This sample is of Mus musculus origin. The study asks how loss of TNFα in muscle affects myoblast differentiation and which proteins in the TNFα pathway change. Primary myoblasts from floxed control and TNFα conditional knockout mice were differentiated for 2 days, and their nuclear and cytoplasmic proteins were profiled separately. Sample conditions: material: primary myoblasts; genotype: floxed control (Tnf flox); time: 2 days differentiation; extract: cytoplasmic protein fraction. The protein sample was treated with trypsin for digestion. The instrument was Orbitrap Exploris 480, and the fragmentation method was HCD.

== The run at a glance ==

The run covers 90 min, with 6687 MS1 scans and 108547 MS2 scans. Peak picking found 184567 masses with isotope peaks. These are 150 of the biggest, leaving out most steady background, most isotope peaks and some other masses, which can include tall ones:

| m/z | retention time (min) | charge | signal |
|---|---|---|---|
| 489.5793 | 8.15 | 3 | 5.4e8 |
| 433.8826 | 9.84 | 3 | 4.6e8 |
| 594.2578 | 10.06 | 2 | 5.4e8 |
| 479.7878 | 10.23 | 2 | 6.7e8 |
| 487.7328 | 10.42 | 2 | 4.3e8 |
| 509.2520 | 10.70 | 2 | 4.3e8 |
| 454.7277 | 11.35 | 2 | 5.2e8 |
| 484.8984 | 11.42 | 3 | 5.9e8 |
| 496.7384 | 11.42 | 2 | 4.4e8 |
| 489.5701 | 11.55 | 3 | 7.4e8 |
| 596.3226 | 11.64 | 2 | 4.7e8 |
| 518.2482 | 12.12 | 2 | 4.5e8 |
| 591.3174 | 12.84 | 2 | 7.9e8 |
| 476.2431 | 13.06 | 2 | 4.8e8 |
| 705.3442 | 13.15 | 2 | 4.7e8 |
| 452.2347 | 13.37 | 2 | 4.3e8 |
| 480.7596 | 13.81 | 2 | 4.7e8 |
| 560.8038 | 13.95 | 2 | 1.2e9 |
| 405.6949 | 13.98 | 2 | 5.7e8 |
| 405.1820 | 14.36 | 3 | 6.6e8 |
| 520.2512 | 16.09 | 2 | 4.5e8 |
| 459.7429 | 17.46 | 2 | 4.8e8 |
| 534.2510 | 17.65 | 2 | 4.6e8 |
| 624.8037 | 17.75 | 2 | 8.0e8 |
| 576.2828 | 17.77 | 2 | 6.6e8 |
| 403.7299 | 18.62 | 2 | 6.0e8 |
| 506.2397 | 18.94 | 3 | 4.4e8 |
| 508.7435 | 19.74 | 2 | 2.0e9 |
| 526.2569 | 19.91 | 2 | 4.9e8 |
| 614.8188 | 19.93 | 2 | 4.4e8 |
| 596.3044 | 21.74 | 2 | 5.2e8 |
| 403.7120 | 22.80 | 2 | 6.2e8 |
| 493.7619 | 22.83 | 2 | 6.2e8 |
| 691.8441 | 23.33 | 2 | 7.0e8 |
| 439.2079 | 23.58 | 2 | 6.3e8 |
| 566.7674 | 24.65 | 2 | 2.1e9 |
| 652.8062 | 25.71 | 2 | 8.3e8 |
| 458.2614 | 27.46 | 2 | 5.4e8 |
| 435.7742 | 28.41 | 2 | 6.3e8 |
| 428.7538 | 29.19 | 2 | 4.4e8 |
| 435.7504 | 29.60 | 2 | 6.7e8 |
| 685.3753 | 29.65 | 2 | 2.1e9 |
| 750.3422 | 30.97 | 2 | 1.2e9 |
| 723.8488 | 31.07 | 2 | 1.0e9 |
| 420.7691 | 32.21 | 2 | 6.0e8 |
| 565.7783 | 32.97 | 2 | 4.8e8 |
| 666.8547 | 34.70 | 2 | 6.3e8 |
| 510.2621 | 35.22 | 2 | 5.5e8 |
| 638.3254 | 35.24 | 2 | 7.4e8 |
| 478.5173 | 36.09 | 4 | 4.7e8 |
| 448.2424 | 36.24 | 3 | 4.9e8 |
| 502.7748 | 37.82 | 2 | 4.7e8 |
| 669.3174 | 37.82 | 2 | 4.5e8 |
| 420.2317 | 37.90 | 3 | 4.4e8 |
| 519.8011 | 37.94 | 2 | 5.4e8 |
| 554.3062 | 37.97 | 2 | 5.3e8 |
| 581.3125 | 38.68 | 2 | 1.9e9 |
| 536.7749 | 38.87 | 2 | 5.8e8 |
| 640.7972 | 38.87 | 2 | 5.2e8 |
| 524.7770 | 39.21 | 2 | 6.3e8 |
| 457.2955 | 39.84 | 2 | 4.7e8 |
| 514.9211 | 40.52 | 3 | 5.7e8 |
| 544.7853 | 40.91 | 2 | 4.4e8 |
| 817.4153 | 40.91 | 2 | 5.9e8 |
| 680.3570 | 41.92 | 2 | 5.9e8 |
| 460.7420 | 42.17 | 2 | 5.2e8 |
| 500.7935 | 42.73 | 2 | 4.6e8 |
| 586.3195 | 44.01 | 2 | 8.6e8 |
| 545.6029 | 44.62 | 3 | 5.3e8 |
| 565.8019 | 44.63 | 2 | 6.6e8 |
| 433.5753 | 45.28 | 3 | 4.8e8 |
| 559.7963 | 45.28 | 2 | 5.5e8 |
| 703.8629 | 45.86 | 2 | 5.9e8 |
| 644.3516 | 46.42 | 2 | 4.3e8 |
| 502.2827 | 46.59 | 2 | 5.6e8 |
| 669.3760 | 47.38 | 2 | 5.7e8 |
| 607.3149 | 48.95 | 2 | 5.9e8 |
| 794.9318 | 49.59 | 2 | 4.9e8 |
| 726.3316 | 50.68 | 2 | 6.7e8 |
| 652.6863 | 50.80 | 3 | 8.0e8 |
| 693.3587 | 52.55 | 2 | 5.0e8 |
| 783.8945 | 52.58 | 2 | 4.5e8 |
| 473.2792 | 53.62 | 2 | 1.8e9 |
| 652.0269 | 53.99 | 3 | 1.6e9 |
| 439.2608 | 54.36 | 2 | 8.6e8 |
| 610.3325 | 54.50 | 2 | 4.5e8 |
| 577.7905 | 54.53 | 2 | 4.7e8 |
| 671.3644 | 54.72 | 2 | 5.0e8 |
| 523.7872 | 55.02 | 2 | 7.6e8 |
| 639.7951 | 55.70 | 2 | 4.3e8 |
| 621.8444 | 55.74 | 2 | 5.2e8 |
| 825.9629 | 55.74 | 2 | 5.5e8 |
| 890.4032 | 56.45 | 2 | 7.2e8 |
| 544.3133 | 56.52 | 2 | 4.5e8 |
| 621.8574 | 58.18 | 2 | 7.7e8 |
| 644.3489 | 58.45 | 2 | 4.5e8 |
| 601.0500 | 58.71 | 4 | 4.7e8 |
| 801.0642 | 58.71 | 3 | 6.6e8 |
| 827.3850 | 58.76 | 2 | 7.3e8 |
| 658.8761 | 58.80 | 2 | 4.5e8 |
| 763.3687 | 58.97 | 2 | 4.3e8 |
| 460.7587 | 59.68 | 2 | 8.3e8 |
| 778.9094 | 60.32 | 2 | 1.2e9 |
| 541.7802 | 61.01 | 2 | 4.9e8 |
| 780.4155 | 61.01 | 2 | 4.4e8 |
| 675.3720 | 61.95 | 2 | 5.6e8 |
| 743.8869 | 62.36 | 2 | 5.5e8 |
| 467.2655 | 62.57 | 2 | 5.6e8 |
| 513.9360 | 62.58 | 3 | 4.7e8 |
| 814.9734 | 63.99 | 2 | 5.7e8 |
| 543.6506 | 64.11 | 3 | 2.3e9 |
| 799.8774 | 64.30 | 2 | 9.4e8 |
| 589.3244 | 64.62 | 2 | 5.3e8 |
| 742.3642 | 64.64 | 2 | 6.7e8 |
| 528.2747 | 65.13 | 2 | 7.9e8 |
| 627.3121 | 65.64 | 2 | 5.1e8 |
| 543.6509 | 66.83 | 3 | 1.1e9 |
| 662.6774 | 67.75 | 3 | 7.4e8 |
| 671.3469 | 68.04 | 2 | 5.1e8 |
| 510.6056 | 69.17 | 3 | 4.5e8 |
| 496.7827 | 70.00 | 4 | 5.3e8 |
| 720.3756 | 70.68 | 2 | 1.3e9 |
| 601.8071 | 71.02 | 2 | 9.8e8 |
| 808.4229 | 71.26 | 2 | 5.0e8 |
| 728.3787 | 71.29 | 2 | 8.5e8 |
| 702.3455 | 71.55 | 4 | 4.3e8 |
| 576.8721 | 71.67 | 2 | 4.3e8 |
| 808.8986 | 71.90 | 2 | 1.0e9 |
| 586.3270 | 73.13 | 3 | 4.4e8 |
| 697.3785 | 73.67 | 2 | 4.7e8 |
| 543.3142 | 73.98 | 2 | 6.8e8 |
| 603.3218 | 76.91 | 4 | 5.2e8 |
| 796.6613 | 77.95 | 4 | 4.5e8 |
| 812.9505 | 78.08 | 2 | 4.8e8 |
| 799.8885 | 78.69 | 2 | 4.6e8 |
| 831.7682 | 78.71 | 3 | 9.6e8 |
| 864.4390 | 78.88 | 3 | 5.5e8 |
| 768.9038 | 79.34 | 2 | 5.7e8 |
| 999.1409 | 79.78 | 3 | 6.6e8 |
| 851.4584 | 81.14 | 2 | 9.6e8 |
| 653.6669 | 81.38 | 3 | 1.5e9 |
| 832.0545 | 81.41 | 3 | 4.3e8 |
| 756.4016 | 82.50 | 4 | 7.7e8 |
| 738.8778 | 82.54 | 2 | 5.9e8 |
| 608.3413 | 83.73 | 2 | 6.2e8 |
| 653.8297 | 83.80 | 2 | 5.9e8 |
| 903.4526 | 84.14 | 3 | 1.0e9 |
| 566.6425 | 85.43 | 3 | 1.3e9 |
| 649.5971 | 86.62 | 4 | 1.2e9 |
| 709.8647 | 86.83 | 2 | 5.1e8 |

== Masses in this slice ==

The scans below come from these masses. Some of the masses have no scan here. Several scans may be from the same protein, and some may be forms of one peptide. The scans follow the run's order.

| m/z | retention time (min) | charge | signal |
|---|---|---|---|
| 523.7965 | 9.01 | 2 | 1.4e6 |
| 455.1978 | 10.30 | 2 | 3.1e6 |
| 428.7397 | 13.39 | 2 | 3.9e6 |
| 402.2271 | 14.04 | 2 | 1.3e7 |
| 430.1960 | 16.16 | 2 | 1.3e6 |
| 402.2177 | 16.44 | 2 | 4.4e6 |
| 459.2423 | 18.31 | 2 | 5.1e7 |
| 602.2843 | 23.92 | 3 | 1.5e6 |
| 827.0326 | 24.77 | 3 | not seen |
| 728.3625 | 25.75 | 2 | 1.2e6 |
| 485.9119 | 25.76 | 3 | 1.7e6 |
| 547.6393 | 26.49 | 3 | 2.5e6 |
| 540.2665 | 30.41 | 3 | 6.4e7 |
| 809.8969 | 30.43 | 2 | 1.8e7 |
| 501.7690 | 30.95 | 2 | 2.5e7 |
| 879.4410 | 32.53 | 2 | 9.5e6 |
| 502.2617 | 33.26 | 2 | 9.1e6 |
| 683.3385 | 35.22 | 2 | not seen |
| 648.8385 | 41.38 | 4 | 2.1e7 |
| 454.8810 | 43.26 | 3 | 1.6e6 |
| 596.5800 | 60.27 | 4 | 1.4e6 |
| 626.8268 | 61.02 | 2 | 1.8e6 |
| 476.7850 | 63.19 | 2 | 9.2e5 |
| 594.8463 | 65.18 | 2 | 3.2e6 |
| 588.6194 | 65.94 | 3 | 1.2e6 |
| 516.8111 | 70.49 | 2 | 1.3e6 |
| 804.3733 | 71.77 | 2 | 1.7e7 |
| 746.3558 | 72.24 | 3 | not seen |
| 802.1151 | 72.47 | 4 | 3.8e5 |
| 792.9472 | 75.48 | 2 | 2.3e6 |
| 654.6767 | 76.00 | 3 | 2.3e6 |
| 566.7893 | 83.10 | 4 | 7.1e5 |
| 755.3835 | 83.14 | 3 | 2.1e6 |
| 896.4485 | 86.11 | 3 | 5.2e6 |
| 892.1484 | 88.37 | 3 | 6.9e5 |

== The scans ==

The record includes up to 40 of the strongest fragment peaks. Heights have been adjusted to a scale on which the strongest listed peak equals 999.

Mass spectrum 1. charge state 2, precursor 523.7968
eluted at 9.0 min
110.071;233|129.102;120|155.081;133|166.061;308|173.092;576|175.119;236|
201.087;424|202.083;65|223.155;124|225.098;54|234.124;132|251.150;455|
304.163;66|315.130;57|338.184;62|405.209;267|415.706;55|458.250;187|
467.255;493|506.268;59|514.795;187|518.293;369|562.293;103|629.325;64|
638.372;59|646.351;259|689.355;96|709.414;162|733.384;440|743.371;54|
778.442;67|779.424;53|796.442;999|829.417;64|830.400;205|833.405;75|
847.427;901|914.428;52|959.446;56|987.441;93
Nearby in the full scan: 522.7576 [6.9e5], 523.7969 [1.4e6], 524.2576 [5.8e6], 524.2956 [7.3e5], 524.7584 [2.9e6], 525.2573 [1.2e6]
Top hit: IHSANVLHR (secure)
Interpreted peaks:
110.071  imm. H
175.119  y(1)+
223.155  a(2)+
251.150  b(2)+
338.184  b(3)+
458.250  y(8)-H2O++
467.255  y(8)++
514.795  precursor-H2O++
638.372  y(5)+
709.414  y(6)+
779.424  y(7)-NH3+
796.442  y(7)+

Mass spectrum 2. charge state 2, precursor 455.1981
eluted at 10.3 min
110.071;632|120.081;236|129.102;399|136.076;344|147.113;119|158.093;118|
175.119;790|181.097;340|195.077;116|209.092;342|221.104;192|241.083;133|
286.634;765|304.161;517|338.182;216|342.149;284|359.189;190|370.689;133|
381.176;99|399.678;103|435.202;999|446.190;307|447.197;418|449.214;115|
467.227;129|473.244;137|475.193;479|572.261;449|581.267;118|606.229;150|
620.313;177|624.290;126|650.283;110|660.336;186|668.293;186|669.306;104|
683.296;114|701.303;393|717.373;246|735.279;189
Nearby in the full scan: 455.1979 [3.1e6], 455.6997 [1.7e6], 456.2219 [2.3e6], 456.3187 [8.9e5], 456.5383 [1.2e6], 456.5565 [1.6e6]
Top hit: [Gln->pyro-Glu]-QPEHMER (secure)
Interpreted peaks:
110.071  imm. H
158.093  y(1)-NH3+
175.119  y(1)+
181.097  a(2)+
209.092  b(2)+
286.634  y(4)++
304.161  y(2)+
342.149  y(5)-H2O++
399.678  y(6)++
435.202  y(3)+
446.190  precursor-H2O++
447.197  a(4)+
475.193  b(4)+
572.261  y(4)+
606.229  b(5)+
683.296  y(5)-H2O+
701.303  y(5)+
735.279  b(6)+

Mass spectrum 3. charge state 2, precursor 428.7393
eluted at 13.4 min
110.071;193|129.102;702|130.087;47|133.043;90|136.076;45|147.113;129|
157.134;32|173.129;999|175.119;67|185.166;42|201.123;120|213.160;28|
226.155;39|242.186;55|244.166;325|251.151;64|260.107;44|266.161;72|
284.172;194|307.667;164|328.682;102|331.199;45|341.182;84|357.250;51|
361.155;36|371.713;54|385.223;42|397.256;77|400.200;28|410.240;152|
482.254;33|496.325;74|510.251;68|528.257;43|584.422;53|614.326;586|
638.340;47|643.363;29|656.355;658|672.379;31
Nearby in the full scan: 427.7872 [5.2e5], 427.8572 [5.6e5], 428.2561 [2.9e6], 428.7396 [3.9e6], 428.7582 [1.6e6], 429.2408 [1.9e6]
Top hit: SIC[Carbamidomethyl]VIHK (secure)
Interpreted peaks:
110.071  imm. H
129.102  y(1)-H2O+
130.087  y(1)-NH3+
133.043  imm. C(cam)
147.113  y(1)+
173.129  a(2)+
185.166  int. VI-CO
201.123  b(2)+
213.160  int. VI
251.151  int. IH
260.107  int. C[Carbamidomethyl]V
266.161  y(2)-H2O+
284.172  y(2)+
328.682  y(5)++
361.155  b(3)+
385.223  y(6)++
397.256  y(3)+
496.325  y(4)+
510.251  int. C[Carbamidomethyl]VIH
656.355  y(5)+

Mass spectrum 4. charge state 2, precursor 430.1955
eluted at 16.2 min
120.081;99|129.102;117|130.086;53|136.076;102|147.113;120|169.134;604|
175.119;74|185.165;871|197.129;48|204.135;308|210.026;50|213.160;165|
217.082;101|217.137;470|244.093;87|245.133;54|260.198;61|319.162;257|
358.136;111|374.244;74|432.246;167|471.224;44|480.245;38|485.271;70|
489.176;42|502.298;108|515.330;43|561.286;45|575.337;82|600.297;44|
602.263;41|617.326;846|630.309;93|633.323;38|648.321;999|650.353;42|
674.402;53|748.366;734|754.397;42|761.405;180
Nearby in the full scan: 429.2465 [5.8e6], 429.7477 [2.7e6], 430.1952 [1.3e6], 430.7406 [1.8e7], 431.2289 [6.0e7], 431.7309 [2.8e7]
Top hit: ESYFEGK (probable)
Interpreted peaks:
120.081  imm. F
129.102  y(1)-H2O+
130.086  y(1)-NH3+
136.076  imm. Y
147.113  y(1)+
204.135  y(2)+
217.082  b(2)+
480.245  y(4)+

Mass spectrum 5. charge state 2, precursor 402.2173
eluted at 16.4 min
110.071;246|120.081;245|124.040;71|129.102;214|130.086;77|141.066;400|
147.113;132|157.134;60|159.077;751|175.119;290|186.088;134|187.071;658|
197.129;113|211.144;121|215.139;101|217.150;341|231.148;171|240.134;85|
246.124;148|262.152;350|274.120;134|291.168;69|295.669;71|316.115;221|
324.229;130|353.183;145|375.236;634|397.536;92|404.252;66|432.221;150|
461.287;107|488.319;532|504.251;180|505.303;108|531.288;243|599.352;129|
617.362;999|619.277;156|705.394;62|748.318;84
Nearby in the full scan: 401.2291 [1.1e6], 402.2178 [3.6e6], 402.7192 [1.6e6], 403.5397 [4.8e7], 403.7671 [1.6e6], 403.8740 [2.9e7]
Top hit: GEEILSR (probable)
Interpreted peaks:
159.077  a(2)+
175.119  y(1)+
187.071  b(2)+
262.152  y(2)+
316.115  b(3)+
375.236  y(3)+
488.319  y(4)+
599.352  y(5)-H2O+
617.362  y(5)+

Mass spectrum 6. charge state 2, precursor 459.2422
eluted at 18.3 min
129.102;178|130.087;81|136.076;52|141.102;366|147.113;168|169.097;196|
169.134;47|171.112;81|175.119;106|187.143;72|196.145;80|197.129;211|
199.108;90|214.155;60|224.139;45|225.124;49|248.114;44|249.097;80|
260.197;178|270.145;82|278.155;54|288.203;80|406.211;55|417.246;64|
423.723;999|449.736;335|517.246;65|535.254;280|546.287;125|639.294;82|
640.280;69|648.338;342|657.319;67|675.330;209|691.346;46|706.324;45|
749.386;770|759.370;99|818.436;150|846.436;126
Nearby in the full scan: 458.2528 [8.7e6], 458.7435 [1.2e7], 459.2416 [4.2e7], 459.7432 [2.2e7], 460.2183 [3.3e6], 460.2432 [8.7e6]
Top hit: APTIEQMK (secure)
Interpreted peaks:
129.102  y(1)-H2O+
130.087  y(1)-NH3+
141.102  a(2)+
147.113  y(1)+
169.097  b(2)+
171.112  int. PT-CO
199.108  int. PT
270.145  b(3)+
278.155  y(2)+
406.211  y(3)+
423.723  y(7)++
517.246  y(4)-H2O+
535.254  y(4)+
648.338  y(5)+
749.386  y(6)+
846.436  y(7)+

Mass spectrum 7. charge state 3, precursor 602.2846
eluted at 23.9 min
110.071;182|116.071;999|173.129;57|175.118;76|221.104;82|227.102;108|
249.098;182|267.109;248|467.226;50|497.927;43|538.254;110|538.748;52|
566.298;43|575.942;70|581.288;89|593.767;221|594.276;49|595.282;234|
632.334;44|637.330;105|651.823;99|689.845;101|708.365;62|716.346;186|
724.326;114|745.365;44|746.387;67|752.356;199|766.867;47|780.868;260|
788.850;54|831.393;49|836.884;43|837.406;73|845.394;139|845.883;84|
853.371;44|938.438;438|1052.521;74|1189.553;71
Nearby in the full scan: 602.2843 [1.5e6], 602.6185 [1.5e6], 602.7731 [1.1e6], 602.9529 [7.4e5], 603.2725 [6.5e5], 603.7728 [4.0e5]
Top hit: LSQEHLESQHLEEEP (secure)
Interpreted peaks:
110.071  imm. H
116.071  y(1)+
173.129  a(2)+
227.102  y(2)-H2O+
249.098  int. EH-H2O
267.109  int. EH
467.226  int. HLES
595.282  b(5)+
651.823  b(11)++
708.365  b(6)+
716.346  b(12)++
780.868  b(13)++
836.884  b(14)-NH3++
837.406  b(7)+
845.394  b(14)++
1189.553  b(10)+

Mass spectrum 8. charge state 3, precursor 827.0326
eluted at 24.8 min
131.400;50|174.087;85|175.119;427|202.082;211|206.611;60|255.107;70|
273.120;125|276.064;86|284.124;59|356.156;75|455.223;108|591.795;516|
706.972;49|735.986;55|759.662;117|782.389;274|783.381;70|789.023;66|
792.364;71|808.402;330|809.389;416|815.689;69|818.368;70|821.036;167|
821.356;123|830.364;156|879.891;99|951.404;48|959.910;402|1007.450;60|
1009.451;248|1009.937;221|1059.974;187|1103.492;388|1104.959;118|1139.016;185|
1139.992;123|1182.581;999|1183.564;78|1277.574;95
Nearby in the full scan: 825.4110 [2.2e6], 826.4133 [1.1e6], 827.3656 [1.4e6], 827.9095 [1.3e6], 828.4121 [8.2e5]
Top hit: NSASTVC[Carbamidomethyl]VC[Carbamidomethyl]HMEMNRPVQSDR via the M+1 peak (probable)
Interpreted peaks:
174.087  a(2)+
175.119  y(1)+
202.082  b(2)+
255.107  b(3)-H2O+
273.120  b(3)+
821.036  precursor-NH3+++
821.356  y(13)-H2O++
830.364  y(13)++
879.891  y(14)++
951.404  y(15)-NH3++
959.910  y(15)++
1009.451  y(16)++
1059.974  y(17)++
1103.492  y(18)++
1139.016  y(19)++

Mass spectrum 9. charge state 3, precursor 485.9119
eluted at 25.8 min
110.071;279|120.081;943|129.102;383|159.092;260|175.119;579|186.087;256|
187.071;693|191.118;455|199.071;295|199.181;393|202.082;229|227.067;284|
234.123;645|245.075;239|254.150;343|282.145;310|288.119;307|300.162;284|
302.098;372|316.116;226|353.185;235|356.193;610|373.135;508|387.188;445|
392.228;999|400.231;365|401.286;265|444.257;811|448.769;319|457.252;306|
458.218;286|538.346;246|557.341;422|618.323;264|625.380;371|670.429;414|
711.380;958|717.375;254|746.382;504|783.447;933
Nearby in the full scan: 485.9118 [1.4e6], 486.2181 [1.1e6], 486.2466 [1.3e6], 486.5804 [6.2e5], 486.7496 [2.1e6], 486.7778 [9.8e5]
Top hit: EDSNNLGTSHLLR (secure)
Interpreted peaks:
110.071  imm. H
175.119  y(1)+
227.067  b(2)-H2O+
245.075  b(2)+
392.228  y(7)++
401.286  y(3)+
448.769  y(8)++
538.346  y(4)+
625.380  y(5)+
783.447  y(7)+

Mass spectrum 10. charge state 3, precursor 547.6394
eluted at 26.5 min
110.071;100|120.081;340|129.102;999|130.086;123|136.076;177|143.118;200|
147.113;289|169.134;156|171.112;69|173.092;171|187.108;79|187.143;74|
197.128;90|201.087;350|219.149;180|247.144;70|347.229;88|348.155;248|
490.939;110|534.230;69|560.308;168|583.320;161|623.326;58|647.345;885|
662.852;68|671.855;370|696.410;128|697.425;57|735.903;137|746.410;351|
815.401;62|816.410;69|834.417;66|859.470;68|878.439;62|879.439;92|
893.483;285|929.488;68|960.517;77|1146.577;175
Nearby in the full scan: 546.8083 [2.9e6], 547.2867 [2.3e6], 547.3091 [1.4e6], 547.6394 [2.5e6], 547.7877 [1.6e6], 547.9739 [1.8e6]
Top hit: AVKPVGETYIHEGLK (secure)
Interpreted peaks:
110.071  imm. H
129.102  y(1)-H2O+
130.086  y(1)-NH3+
136.076  imm. Y
143.118  a(2)+
147.113  y(1)+
171.112  b(2)+
490.939  y(13)+++
583.320  y(5)+
623.326  y(11)++
662.852  b(12)++
671.855  y(12)++
696.410  y(6)+
735.903  y(13)++
859.470  y(7)+
960.517  y(8)+
1146.577  y(10)+

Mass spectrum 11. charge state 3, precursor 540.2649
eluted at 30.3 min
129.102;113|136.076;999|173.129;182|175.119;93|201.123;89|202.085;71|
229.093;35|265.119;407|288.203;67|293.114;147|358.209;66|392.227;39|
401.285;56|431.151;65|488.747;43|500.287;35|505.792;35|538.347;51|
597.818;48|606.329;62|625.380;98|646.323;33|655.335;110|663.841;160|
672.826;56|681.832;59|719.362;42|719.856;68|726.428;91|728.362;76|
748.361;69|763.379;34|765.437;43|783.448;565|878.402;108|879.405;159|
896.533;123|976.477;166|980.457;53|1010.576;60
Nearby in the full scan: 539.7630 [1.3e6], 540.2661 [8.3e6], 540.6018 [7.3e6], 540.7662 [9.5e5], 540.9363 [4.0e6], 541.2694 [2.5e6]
Relative to scan 9, the neutral mass is about 163.06 Da heavier. The peaks in common include that scan's y(1)+, y(3)+, y(4)+, y(5)+, y(7)+ and y(7)++.
Top hit: YEDSNNLGTSHLLR (secure)
Interpreted peaks:
136.076  imm. Y
175.119  y(1)+
229.093  int. NN
265.119  a(2)+
288.203  y(2)+
293.114  b(2)+
392.227  y(7)++
401.285  y(3)+
431.151  int. DSNN
505.792  y(9)++
538.347  y(4)+
597.818  y(11)-NH3++
606.329  y(11)++
625.380  y(5)+
655.335  y(12)-NH3++
663.841  y(12)++
719.362  y(13)-H2O++
719.856  y(13)-NH3++
726.428  y(6)+
728.362  y(13)++
765.437  y(7)-H2O+
783.448  y(7)+
896.533  y(8)+
1010.576  y(9)+

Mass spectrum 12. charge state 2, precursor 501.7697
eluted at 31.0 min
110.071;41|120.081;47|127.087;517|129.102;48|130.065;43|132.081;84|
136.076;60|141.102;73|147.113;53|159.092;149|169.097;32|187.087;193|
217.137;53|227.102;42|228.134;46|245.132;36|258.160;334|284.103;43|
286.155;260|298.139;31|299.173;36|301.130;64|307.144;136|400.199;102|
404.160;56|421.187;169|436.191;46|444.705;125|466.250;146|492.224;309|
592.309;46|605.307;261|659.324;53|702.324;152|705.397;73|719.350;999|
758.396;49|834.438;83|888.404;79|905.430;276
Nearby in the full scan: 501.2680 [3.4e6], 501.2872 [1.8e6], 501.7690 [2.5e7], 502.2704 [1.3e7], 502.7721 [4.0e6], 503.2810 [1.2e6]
Top hit: APEIMLNSK (probable)
Interpreted peaks:
129.102  y(1)-H2O+
141.102  a(2)+
147.113  y(1)+
169.097  b(2)+
298.139  b(3)+
466.250  y(8)++
592.309  y(5)+
705.397  y(6)+
834.438  y(7)+
Probably mixed in: VWNLANC[Carbamidomethyl]K, charge 2, m/z 502.75; its peaks: b(2)+ 286.155, y(2)+ 307.144, b(3)+ 400.199, y(3)+ 421.187, y(4)+ 492.224, y(5)+ 605.307, y(6)+ 719.350, y(7)+ 905.430

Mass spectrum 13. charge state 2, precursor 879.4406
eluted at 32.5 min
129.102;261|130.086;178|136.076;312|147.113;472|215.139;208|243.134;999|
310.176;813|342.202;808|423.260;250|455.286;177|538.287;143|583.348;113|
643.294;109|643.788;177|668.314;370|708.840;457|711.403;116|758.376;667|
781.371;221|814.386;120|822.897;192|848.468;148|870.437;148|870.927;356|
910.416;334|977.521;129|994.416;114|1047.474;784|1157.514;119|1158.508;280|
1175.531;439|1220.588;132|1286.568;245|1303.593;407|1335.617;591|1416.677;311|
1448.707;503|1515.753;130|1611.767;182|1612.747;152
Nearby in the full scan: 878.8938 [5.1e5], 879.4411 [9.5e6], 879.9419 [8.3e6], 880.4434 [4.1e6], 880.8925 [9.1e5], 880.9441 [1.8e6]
Top hit: IEVLQQHENEDIYK (secure)
Interpreted peaks:
129.102  y(1)-H2O+
130.086  y(1)-NH3+
136.076  imm. Y
147.113  y(1)+
215.139  a(2)+
243.134  b(2)+
310.176  y(2)+
342.202  b(3)+
423.260  y(3)+
455.286  b(4)+
538.287  y(4)+
583.348  b(5)+
643.294  y(10)-H2O++
643.788  y(10)-NH3++
668.314  b(11)++
708.840  y(11)++
711.403  b(6)+
758.376  y(12)++
781.371  y(6)+
814.386  y(13)-NH3++
822.897  y(13)++
848.468  b(7)+
870.437  precursor-H2O++
870.927  precursor-NH3++
910.416  y(7)+
1047.474  y(8)+
1157.514  y(9)-H2O+
1158.508  y(9)-NH3+
1175.531  y(9)+
1220.588  b(10)+
1286.568  y(10)-NH3+
1303.593  y(10)+
1335.617  b(11)+
1416.677  y(11)+
1448.707  b(12)+
1515.753  y(12)+
1611.767  b(13)+

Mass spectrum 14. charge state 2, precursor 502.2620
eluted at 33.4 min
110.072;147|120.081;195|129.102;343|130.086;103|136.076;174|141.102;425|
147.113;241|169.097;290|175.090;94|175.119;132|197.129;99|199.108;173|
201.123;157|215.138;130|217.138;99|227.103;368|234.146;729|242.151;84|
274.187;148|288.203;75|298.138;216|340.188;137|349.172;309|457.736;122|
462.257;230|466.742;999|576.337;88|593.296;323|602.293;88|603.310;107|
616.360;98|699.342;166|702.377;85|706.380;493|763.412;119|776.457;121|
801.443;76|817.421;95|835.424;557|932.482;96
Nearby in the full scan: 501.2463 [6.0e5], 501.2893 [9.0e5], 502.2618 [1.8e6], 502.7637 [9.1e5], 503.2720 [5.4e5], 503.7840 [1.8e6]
Against scan 12, this peptide measures about 0.98 Da heavier. The peaks in common include that scan's b(2)+, b(3)+ and y(1)+. Shifted by that mass, divided by the ion's charge: scan 12's y(5)+ to 593.296, y(6)+ to 706.380, y(7)+ to 835.424, y(8)++ to 466.742.
Top hit: APEIMLN[Deamidated]SK (secure)
Interpreted peaks:
129.102  y(1)-H2O+
130.086  y(1)-NH3+
141.102  a(2)+
147.113  y(1)+
169.097  b(2)+
199.108  int. PE-CO
227.103  int. PE
234.146  y(2)+
298.138  b(3)+
340.188  int. PEI
349.172  y(3)+
457.736  y(8)-H2O++
462.257  y(4)+
466.742  y(8)++
593.296  y(5)+
699.342  int. PEIMLN[Deamidated]
706.380  y(6)+
817.421  y(7)-H2O+
835.424  y(7)+
932.482  y(8)+

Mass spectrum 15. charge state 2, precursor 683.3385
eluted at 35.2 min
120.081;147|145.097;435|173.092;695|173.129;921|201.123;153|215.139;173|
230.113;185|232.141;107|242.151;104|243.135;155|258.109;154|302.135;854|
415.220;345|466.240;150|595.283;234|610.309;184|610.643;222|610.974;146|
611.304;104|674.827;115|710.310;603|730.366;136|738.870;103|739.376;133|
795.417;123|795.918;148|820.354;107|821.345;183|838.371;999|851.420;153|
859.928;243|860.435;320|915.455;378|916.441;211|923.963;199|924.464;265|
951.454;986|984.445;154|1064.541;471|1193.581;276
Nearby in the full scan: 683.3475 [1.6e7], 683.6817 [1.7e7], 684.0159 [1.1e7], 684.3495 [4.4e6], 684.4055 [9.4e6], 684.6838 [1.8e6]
Top hit: TAELLQDEYAGR (secure)
Interpreted peaks:
145.097  a(2)+
173.092  b(2)+
215.139  int. EL-CO
232.141  y(2)+
242.151  int. LQ
243.135  int. EL
302.135  b(3)+
415.220  b(4)+
466.240  y(4)+
595.283  y(5)+
674.827  precursor-NH3++
710.310  y(6)+
820.354  y(7)-H2O+
821.345  y(7)-NH3+
838.371  y(7)+
951.454  y(8)+
1064.541  y(9)+
1193.581  y(10)+

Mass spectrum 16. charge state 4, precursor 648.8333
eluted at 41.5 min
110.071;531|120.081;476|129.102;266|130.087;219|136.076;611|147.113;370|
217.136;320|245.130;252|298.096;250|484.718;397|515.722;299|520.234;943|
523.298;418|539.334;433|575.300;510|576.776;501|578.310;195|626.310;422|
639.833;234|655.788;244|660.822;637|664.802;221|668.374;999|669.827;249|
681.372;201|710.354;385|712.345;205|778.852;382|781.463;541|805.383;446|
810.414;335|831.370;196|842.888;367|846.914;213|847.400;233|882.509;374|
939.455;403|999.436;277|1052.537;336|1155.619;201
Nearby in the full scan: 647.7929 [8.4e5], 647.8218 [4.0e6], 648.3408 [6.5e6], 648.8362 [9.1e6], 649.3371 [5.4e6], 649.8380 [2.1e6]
Top hit: FSTHESAAHAIVSVN[Deamidated]GTTIEGHVVK (probable)
Interpreted peaks:
110.071  imm. H
120.081  imm. F
129.102  y(1)-H2O+
130.087  y(1)-NH3+
147.113  y(1)+
484.718  b(9)++
520.234  b(10)++
539.334  y(5)+
576.776  b(11)++
578.310  y(11)++
626.310  b(12)++
660.822  b(13)-H2O++
668.374  y(6)+
669.827  b(13)++
710.354  b(14)-H2O++
781.463  y(7)+
805.383  b(16)++
831.370  b(8)+
846.914  b(17)-H2O++
847.400  b(17)-NH3++
882.509  y(8)+
1155.619  y(11)+

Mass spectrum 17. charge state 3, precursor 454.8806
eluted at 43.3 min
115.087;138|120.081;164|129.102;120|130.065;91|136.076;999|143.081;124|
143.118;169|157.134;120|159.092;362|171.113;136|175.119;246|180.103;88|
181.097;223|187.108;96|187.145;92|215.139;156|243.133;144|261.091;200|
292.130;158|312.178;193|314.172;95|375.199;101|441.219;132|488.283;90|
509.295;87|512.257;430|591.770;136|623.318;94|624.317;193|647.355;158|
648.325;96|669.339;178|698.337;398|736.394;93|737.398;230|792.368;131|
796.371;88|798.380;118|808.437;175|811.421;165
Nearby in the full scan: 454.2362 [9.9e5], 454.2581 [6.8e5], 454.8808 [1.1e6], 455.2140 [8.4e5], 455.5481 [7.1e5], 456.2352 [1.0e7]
Top hit: YQMELWAEHR (secure)
Interpreted peaks:
136.076  imm. Y
159.092  imm. W
175.119  y(1)+
215.139  int. EL-CO
243.133  int. EL
261.091  int. ME
292.130  b(2)+
312.178  y(2)+
441.219  y(3)+
512.257  y(4)+
591.770  y(9)-NH3++
698.337  y(5)+
811.421  y(6)+

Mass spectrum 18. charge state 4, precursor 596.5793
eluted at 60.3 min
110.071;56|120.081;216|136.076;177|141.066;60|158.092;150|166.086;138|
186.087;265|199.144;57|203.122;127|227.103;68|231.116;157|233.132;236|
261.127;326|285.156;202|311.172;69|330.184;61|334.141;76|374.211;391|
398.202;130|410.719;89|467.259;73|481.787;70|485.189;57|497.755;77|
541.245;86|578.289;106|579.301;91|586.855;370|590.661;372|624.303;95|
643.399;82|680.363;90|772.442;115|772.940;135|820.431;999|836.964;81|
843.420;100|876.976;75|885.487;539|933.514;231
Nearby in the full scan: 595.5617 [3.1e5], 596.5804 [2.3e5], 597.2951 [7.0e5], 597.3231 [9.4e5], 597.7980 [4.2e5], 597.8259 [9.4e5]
Top hit: NAVVMVPEEEIPIPSRPPRPR (probable)
Interpreted peaks:
158.092  a(2)+
186.087  b(2)+
285.156  b(3)+
330.184  int. VVM
481.787  y(8)++
485.189  int. PEEE
586.855  y(10)++
590.661  y(15)+++
643.399  y(11)++
772.442  y(13)++
772.940  y(13)++ M+1
836.964  y(14)++
876.976  y(15)-NH3++
885.487  y(15)++

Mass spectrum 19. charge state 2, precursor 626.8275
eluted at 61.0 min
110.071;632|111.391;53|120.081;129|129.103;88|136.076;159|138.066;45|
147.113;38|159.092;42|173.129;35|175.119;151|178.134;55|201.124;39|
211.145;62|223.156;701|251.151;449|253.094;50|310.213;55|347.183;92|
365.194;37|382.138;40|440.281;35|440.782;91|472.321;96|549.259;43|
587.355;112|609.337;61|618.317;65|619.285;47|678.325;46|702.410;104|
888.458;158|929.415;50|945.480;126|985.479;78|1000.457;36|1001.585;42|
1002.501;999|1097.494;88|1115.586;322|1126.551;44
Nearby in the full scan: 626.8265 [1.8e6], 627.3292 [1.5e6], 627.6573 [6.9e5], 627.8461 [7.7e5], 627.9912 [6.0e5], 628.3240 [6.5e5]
Top hit: HINWDDLLAR (secure)
Interpreted peaks:
110.071  imm. H
159.092  imm. W
175.119  y(1)+
223.156  a(2)+
251.151  b(2)+
347.183  b(3)-H2O+
365.194  b(3)+
472.321  y(4)+
587.355  y(5)+
618.317  precursor-NH3++
888.458  y(7)+
985.479  y(8)-NH3+
1002.501  y(8)+
1115.586  y(9)+

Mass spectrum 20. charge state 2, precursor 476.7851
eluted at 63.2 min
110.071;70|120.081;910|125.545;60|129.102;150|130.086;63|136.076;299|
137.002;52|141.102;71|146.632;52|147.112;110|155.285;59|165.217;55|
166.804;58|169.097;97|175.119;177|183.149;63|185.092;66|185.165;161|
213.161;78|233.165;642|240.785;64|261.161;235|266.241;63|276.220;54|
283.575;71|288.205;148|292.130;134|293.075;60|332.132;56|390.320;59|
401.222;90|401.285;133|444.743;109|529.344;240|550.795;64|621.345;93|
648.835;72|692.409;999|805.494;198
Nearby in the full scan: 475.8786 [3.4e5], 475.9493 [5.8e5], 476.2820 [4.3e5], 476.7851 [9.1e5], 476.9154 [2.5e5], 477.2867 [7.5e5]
Top hit: FLYQILR (secure)
Interpreted peaks:
120.081  imm. F
136.076  imm. Y
175.119  y(1)+
233.165  a(2)+
261.161  b(2)+
288.205  y(2)+
292.130  int. YQ
401.285  y(3)+
529.344  y(4)+
692.409  y(5)+
805.494  y(6)+

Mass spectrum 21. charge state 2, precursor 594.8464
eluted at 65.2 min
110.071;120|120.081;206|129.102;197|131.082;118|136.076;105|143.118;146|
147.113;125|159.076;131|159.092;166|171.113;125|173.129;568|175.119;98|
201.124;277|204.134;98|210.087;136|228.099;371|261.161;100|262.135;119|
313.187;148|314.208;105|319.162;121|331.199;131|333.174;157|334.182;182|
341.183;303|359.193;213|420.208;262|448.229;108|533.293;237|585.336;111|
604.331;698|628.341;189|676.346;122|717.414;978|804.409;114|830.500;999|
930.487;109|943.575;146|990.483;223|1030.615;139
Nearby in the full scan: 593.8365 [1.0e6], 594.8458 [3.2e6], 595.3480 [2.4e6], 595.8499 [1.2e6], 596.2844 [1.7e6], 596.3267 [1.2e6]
Top hit: ASSIIIALTDGK (secure)
Interpreted peaks:
129.102  y(1)-H2O+
131.082  a(2)+
147.113  y(1)+
159.076  b(2)+
173.129  int. SI-CO
201.124  int. SI
204.134  y(2)+
228.099  b(3)-H2O+
314.208  int. SII
319.162  y(3)+
331.199  a(4)+
341.183  b(4)-H2O+
359.193  b(4)+
420.208  y(4)+
533.293  y(5)+
604.331  y(6)+
717.414  y(7)+
830.500  y(8)+
943.575  y(9)+
1030.615  y(10)+

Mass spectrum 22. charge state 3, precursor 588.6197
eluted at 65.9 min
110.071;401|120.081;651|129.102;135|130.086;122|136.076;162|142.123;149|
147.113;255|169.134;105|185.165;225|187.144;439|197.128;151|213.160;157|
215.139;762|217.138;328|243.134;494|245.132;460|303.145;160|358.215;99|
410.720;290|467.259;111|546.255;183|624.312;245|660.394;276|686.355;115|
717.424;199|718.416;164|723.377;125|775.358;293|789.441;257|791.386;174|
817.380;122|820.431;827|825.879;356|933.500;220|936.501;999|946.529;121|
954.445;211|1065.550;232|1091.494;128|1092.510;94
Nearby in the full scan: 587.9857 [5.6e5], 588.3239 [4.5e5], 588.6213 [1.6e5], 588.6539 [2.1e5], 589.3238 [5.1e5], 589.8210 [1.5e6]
Top hit: ITSEELHYFVQNHF (probable)
Interpreted peaks:
110.071  imm. H
120.081  imm. F
136.076  imm. Y
187.144  a(2)+
197.128  b(2)-H2O+
215.139  b(2)+
303.145  y(2)+
546.255  y(8)++
775.358  y(12)++
791.386  y(6)+
825.879  y(13)++
954.445  y(7)+
1091.494  y(8)+

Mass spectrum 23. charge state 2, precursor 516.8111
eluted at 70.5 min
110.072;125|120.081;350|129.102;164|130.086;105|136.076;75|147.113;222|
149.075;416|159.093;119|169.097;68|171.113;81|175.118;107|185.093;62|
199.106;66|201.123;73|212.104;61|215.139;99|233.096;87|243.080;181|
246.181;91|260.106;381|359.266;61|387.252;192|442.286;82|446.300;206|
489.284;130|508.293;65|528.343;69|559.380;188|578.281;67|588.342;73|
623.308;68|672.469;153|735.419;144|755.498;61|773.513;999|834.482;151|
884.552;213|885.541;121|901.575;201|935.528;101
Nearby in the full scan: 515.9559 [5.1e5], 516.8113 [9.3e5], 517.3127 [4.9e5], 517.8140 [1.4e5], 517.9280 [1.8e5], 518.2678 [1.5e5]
Top hit: MQTLLSLVK (secure)
Interpreted peaks:
129.102  y(1)-H2O+
130.086  y(1)-NH3+
147.113  y(1)+
201.123  int. LS
215.139  y(4)-NH3++
243.080  b(2)-NH3+
246.181  y(2)+
260.106  b(2)+
359.266  y(3)+
442.286  y(8)-H2O++
446.300  y(4)+
508.293  precursor-NH3++
559.380  y(5)+
672.469  y(6)+
755.498  y(7)-H2O+
773.513  y(7)+
884.552  y(8)-NH3+
901.575  y(8)+

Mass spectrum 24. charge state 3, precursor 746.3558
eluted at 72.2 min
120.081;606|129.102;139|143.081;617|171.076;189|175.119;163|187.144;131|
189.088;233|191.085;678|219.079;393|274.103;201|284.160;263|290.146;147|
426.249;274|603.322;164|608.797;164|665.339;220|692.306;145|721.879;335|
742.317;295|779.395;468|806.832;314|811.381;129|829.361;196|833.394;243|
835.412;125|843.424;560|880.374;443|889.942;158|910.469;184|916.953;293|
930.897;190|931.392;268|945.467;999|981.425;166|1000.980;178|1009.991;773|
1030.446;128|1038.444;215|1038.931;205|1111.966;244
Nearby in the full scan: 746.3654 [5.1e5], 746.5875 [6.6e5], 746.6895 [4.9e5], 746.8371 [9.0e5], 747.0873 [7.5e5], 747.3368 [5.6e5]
Top hit: SMEGFQDLLNMRPDQSNVR (secure)
Interpreted peaks:
120.081  imm. F
175.119  y(1)+
191.085  a(2)+
219.079  b(2)+
603.322  y(5)+
608.797  y(10)++
665.339  y(11)++
721.879  y(12)++
779.395  y(13)++
843.424  y(14)++
916.953  y(15)++
945.467  y(16)++
1000.980  y(17)-H2O++
1009.991  y(17)++

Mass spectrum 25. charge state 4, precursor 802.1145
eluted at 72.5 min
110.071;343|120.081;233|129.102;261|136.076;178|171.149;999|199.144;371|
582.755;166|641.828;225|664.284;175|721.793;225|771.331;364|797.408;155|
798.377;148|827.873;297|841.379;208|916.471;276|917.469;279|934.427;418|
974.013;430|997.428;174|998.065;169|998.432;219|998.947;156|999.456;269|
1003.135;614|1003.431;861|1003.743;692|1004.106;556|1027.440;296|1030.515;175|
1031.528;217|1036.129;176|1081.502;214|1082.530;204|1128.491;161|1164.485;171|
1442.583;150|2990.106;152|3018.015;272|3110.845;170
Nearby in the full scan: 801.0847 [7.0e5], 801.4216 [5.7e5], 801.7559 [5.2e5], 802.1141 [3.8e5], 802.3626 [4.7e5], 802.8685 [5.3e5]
Top hit: VVDELEHQMQEGGVIVDYHGC[Carbamidomethyl]DFFPER (probable)
Interpreted peaks:
110.071  imm. H
120.081  imm. F
136.076  imm. Y
171.149  a(2)+
199.144  b(2)+
582.755  y(9)++
664.284  y(10)++
721.793  y(11)++
771.331  y(12)++
827.873  y(13)++
934.427  y(16)++
998.947  y(17)++
999.456  y(17)++ M+1
1027.440  y(8)+
1036.129  y(26)+++
1081.502  b(9)+
1128.491  y(19)++
1164.485  y(9)+
1442.583  y(11)+

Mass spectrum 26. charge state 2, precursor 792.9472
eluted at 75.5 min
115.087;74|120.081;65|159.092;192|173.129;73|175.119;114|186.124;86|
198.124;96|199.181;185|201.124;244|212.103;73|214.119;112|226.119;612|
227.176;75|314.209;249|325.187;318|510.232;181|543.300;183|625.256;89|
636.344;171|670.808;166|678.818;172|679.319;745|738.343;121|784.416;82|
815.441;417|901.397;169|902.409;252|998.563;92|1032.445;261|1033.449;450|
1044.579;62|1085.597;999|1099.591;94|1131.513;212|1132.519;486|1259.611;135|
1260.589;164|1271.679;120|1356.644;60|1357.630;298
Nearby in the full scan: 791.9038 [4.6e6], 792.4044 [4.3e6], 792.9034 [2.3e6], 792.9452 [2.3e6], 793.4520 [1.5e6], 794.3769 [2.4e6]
Top hit: TVLWPENVSVSVVR (probable)
Interpreted peaks:
159.092  imm. W
173.129  a(2)+
175.119  y(1)+
201.124  b(2)+
314.209  b(3)+
543.300  y(10)++
636.344  y(11)++
1085.597  y(10)+
1271.679  y(11)+
Probably mixed in: LLPQVMYLDGYDR, charge 2, m/z 791.90; its peaks: b(2)+ 227.176, y(4)+ 510.232, y(5)+ 625.256, y(6)+ 738.343, y(8)+ 1032.445, y(9)+ 1131.513

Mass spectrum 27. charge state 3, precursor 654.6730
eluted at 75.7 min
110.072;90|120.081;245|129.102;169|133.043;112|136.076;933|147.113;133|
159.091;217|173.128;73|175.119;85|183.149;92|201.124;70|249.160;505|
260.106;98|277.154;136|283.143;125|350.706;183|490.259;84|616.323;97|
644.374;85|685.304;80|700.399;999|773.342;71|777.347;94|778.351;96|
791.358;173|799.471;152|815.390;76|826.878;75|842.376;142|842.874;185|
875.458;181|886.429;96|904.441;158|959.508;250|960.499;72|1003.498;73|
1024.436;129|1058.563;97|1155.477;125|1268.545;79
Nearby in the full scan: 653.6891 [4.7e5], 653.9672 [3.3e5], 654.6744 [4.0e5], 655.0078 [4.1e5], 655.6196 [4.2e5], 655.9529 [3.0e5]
Top hit: EDKEAFAIVC[Carbamidomethyl]VPLSEVR (probable)
Interpreted peaks:
120.081  imm. F
133.043  imm. C(cam)
175.119  y(1)+
350.706  y(6)++
490.259  y(4)+
700.399  y(6)+
773.342  b(7)-H2O+
791.358  b(7)+
799.471  y(7)+
886.429  b(8)-H2O+
904.441  b(8)+
959.508  y(8)+
1003.498  b(9)+
1058.563  y(9)+

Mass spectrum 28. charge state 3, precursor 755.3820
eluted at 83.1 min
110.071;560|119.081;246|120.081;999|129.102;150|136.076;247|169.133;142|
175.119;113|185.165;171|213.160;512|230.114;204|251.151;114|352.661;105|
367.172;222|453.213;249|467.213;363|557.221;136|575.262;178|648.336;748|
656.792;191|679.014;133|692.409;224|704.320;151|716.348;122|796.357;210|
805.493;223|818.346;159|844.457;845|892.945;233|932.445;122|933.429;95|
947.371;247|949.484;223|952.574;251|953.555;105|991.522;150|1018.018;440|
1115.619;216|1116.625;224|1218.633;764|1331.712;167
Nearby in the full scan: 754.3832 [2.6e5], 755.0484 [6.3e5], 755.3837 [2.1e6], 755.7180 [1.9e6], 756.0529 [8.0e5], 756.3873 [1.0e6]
Against scan 20, the neutral mass is about 1311.57 Da heavier. Recurring here: that scan's y(1)+, y(5)+ and y(6)+.
Top hit: TQHLSNDHICYFLYQILR (secure)
Interpreted peaks:
110.071  imm. H
120.081  imm. F
136.076  imm. Y
175.119  y(1)+
230.114  b(2)+
251.151  int. HL
367.172  b(3)+
467.213  b(8)++
575.262  b(10)++
656.792  b(11)++
679.014  y(16)+++
692.409  y(5)+
796.357  b(7)+
805.493  y(6)+
892.945  y(14)++
933.429  b(8)+
949.484  y(15)++
952.574  y(7)+
1018.018  y(16)++
1115.619  y(8)+
1116.625  y(8)+ M+1
1218.633  y(9)+
1331.712  y(10)+

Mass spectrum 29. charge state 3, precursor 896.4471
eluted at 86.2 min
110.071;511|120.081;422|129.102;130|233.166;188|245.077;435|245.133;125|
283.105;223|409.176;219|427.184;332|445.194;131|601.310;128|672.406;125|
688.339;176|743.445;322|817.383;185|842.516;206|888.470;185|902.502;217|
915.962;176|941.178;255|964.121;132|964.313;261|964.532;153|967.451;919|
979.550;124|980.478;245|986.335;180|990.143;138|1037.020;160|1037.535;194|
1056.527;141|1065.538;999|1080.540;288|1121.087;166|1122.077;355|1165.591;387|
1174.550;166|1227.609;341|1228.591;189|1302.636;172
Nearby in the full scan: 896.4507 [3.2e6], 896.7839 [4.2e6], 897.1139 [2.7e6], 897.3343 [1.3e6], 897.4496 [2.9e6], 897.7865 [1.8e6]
Top hit: EDLSLGLETQWLKDELESGPNWK (uncertain) / EDISLGLETQWLKDELESGPNWK (uncertain)
Interpreted peaks, assuming the first:
129.102  y(1)-H2O+
245.077  b(2)+
427.184  b(4)-H2O+
445.194  b(4)+
601.310  y(5)+
688.339  y(6)+
817.383  y(7)+
915.962  y(15)++
980.478  y(16)++
1037.020  y(17)++
1056.527  y(18)-H2O++
1065.538  y(18)++
1122.077  y(19)++
1165.591  y(20)++
1174.550  y(10)+
1302.636  y(11)+

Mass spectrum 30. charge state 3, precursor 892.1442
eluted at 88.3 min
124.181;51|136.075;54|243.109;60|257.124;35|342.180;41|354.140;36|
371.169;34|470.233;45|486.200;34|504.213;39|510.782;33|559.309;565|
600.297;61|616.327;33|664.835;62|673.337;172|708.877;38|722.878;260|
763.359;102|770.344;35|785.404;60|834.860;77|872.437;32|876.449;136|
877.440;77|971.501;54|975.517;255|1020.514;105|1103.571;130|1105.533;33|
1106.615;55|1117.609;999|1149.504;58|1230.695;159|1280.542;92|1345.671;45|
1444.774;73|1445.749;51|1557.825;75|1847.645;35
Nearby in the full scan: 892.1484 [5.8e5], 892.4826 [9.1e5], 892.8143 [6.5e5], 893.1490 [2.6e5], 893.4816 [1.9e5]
Top hit: KDQVEYLVQQNVIPPFCNLLSVK (probable)
Interpreted peaks:
136.075  imm. Y
243.109  int. QN
257.124  int. QQ
342.180  int. QNV
371.169  int. QQN
470.233  int. VQQN
510.782  y(9)++
559.309  y(10)++
600.297  b(5)+
616.327  b(10)++
664.835  b(11)-NH3++
673.337  b(11)++
722.878  b(12)++
763.359  b(6)+
876.449  b(7)+
975.517  b(8)+
1103.571  b(9)+
1117.609  y(10)+
1230.695  y(11)+
1345.671  b(11)+
1557.825  b(13)+

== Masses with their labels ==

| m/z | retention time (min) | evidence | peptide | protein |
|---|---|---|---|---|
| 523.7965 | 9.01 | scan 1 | IHSANVLHR | Mapk1 (or a close relative) |
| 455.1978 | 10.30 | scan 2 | [Gln->pyro-Glu]-QPEHMER | Vasp |
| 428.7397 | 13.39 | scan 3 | SIC[Carbamidomethyl]VIHK | Msto1 |
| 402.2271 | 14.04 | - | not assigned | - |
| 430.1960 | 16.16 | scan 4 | ESYFEGK | Slc12a7 |
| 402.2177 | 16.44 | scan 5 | GEEILSR | Icam1 |
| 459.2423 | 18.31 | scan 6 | APTIEQMK | Mapk1 |
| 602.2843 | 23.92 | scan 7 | LSQEHLESQHLEEEP | Vhl |
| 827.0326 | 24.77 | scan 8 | NSASTVC[Carbamidomethyl]VC[Carbamidomethyl]HMEMNRPVQSDR via the M+1 peak | Il4r |
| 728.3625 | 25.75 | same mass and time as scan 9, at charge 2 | EDSNNLGTSHLLR | Uqcrc2 |
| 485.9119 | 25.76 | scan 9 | EDSNNLGTSHLLR | Uqcrc2 |
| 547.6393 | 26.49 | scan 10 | AVKPVGETYIHEGLK | Antxr2 |
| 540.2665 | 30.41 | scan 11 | YEDSNNLGTSHLLR | Uqcrc2 |
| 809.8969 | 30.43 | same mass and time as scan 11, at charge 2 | YEDSNNLGTSHLLR | Uqcrc2 |
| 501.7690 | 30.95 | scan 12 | APEIMLNSK | Mapk1 (or a close relative) |
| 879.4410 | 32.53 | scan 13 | IEVLQQHENEDIYK | Kpna3 |
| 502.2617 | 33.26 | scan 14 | APEIMLN[Deamidated]SK | Mapk1 (or a close relative) |
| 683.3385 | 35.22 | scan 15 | TAELLQDEYAGR | Msto1 |
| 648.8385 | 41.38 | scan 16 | FSTHESAAHAIVSVN[Deamidated]GTTIEGHVVK | Tial1 |
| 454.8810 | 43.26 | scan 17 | YQMELWAEHR | Il4r |
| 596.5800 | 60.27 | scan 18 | NAVVMVPEEEIPIPSRPPRPR | Antxr2 |
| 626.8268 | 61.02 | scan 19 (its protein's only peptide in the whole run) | HINWDDLLAR | Rps6kb2 (rests on one peptide) |
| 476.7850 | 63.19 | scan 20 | FLYQILR | Mapk1 (or a close relative) |
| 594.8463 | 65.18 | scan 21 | ASSIIIALTDGK | Antxr2 |
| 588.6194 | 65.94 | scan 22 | ITSEELHYFVQNHF | Uqcrc2 |
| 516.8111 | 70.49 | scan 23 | MQTLLSLVK | Hprt1 |
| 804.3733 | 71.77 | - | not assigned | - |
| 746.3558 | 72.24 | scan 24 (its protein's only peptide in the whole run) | SMEGFQDLLNMRPDQSNVR | Slc12a6 (rests on one peptide) |
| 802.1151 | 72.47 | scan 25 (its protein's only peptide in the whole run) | VVDELEHQMQEGGVIVDYHGC[Carbamidomethyl]DFFPER | Ak6 (rests on one peptide) |
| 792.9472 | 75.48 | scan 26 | TVLWPENVSVSVVR | Il4r |
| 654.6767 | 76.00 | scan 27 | EDKEAFAIVC[Carbamidomethyl]VPLSEVR | Itpr2 |
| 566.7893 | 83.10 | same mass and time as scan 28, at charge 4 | TQHLSNDHICYFLYQILR | Mapk1 |
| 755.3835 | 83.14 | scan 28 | TQHLSNDHICYFLYQILR | Mapk1 |
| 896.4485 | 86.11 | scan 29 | EDLSLGLETQWLKDELESGPNWK (I or L uncertain) | Icam1 |
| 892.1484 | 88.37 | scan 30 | KDQVEYLVQQNVIPPFCNLLSVK | Kpna3 |

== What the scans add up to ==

- Scans 1, 6, 12, 14, 20 and 28: 5 peptides of Mitogen-activated protein kinase 1 (Mapk1, P63085). These scans cover residues 90-97, 116-133, 138-146 and 193-201 of its 358 residues. 3 of the peptides could also come from a close relative.
- Scans 3 and 15: 2 peptides of Protein misato homolog 1 (Msto1, Q2YDW2). These scans cover residues 162-168 and 231-242 of its 556 residues.
- Scans 5 and 29: 2 peptides of Intercellular adhesion molecule 1 (Icam1, P13597). These scans cover residues 54-76 and 152-158 of its 537 residues.
- Scans 8, 17 and 26: 3 peptides of Interleukin-4 receptor subunit alpha (Il4r, P16382). These scans cover residues 79-109 and 350-363 of its 810 residues.
- Scans 9, 11 and 22: 3 peptides of Cytochrome b-c1 complex subunit 2, mitochondrial (Uqcrc2, Q9DB77). These scans cover residues 71-84 and 200-213 of its 453 residues.
- Scans 10, 18 and 21: 3 peptides of Anthrax toxin receptor 2 (Antxr2, Q6DFX2). These scans cover residues 111-125, 139-150 and 413-433 of its 487 residues.
- Scans 13 and 30: 2 peptides of Importin subunit alpha-4 (Kpna3, O35344). These scans cover residues 401-423 and 462-475 of its 521 residues.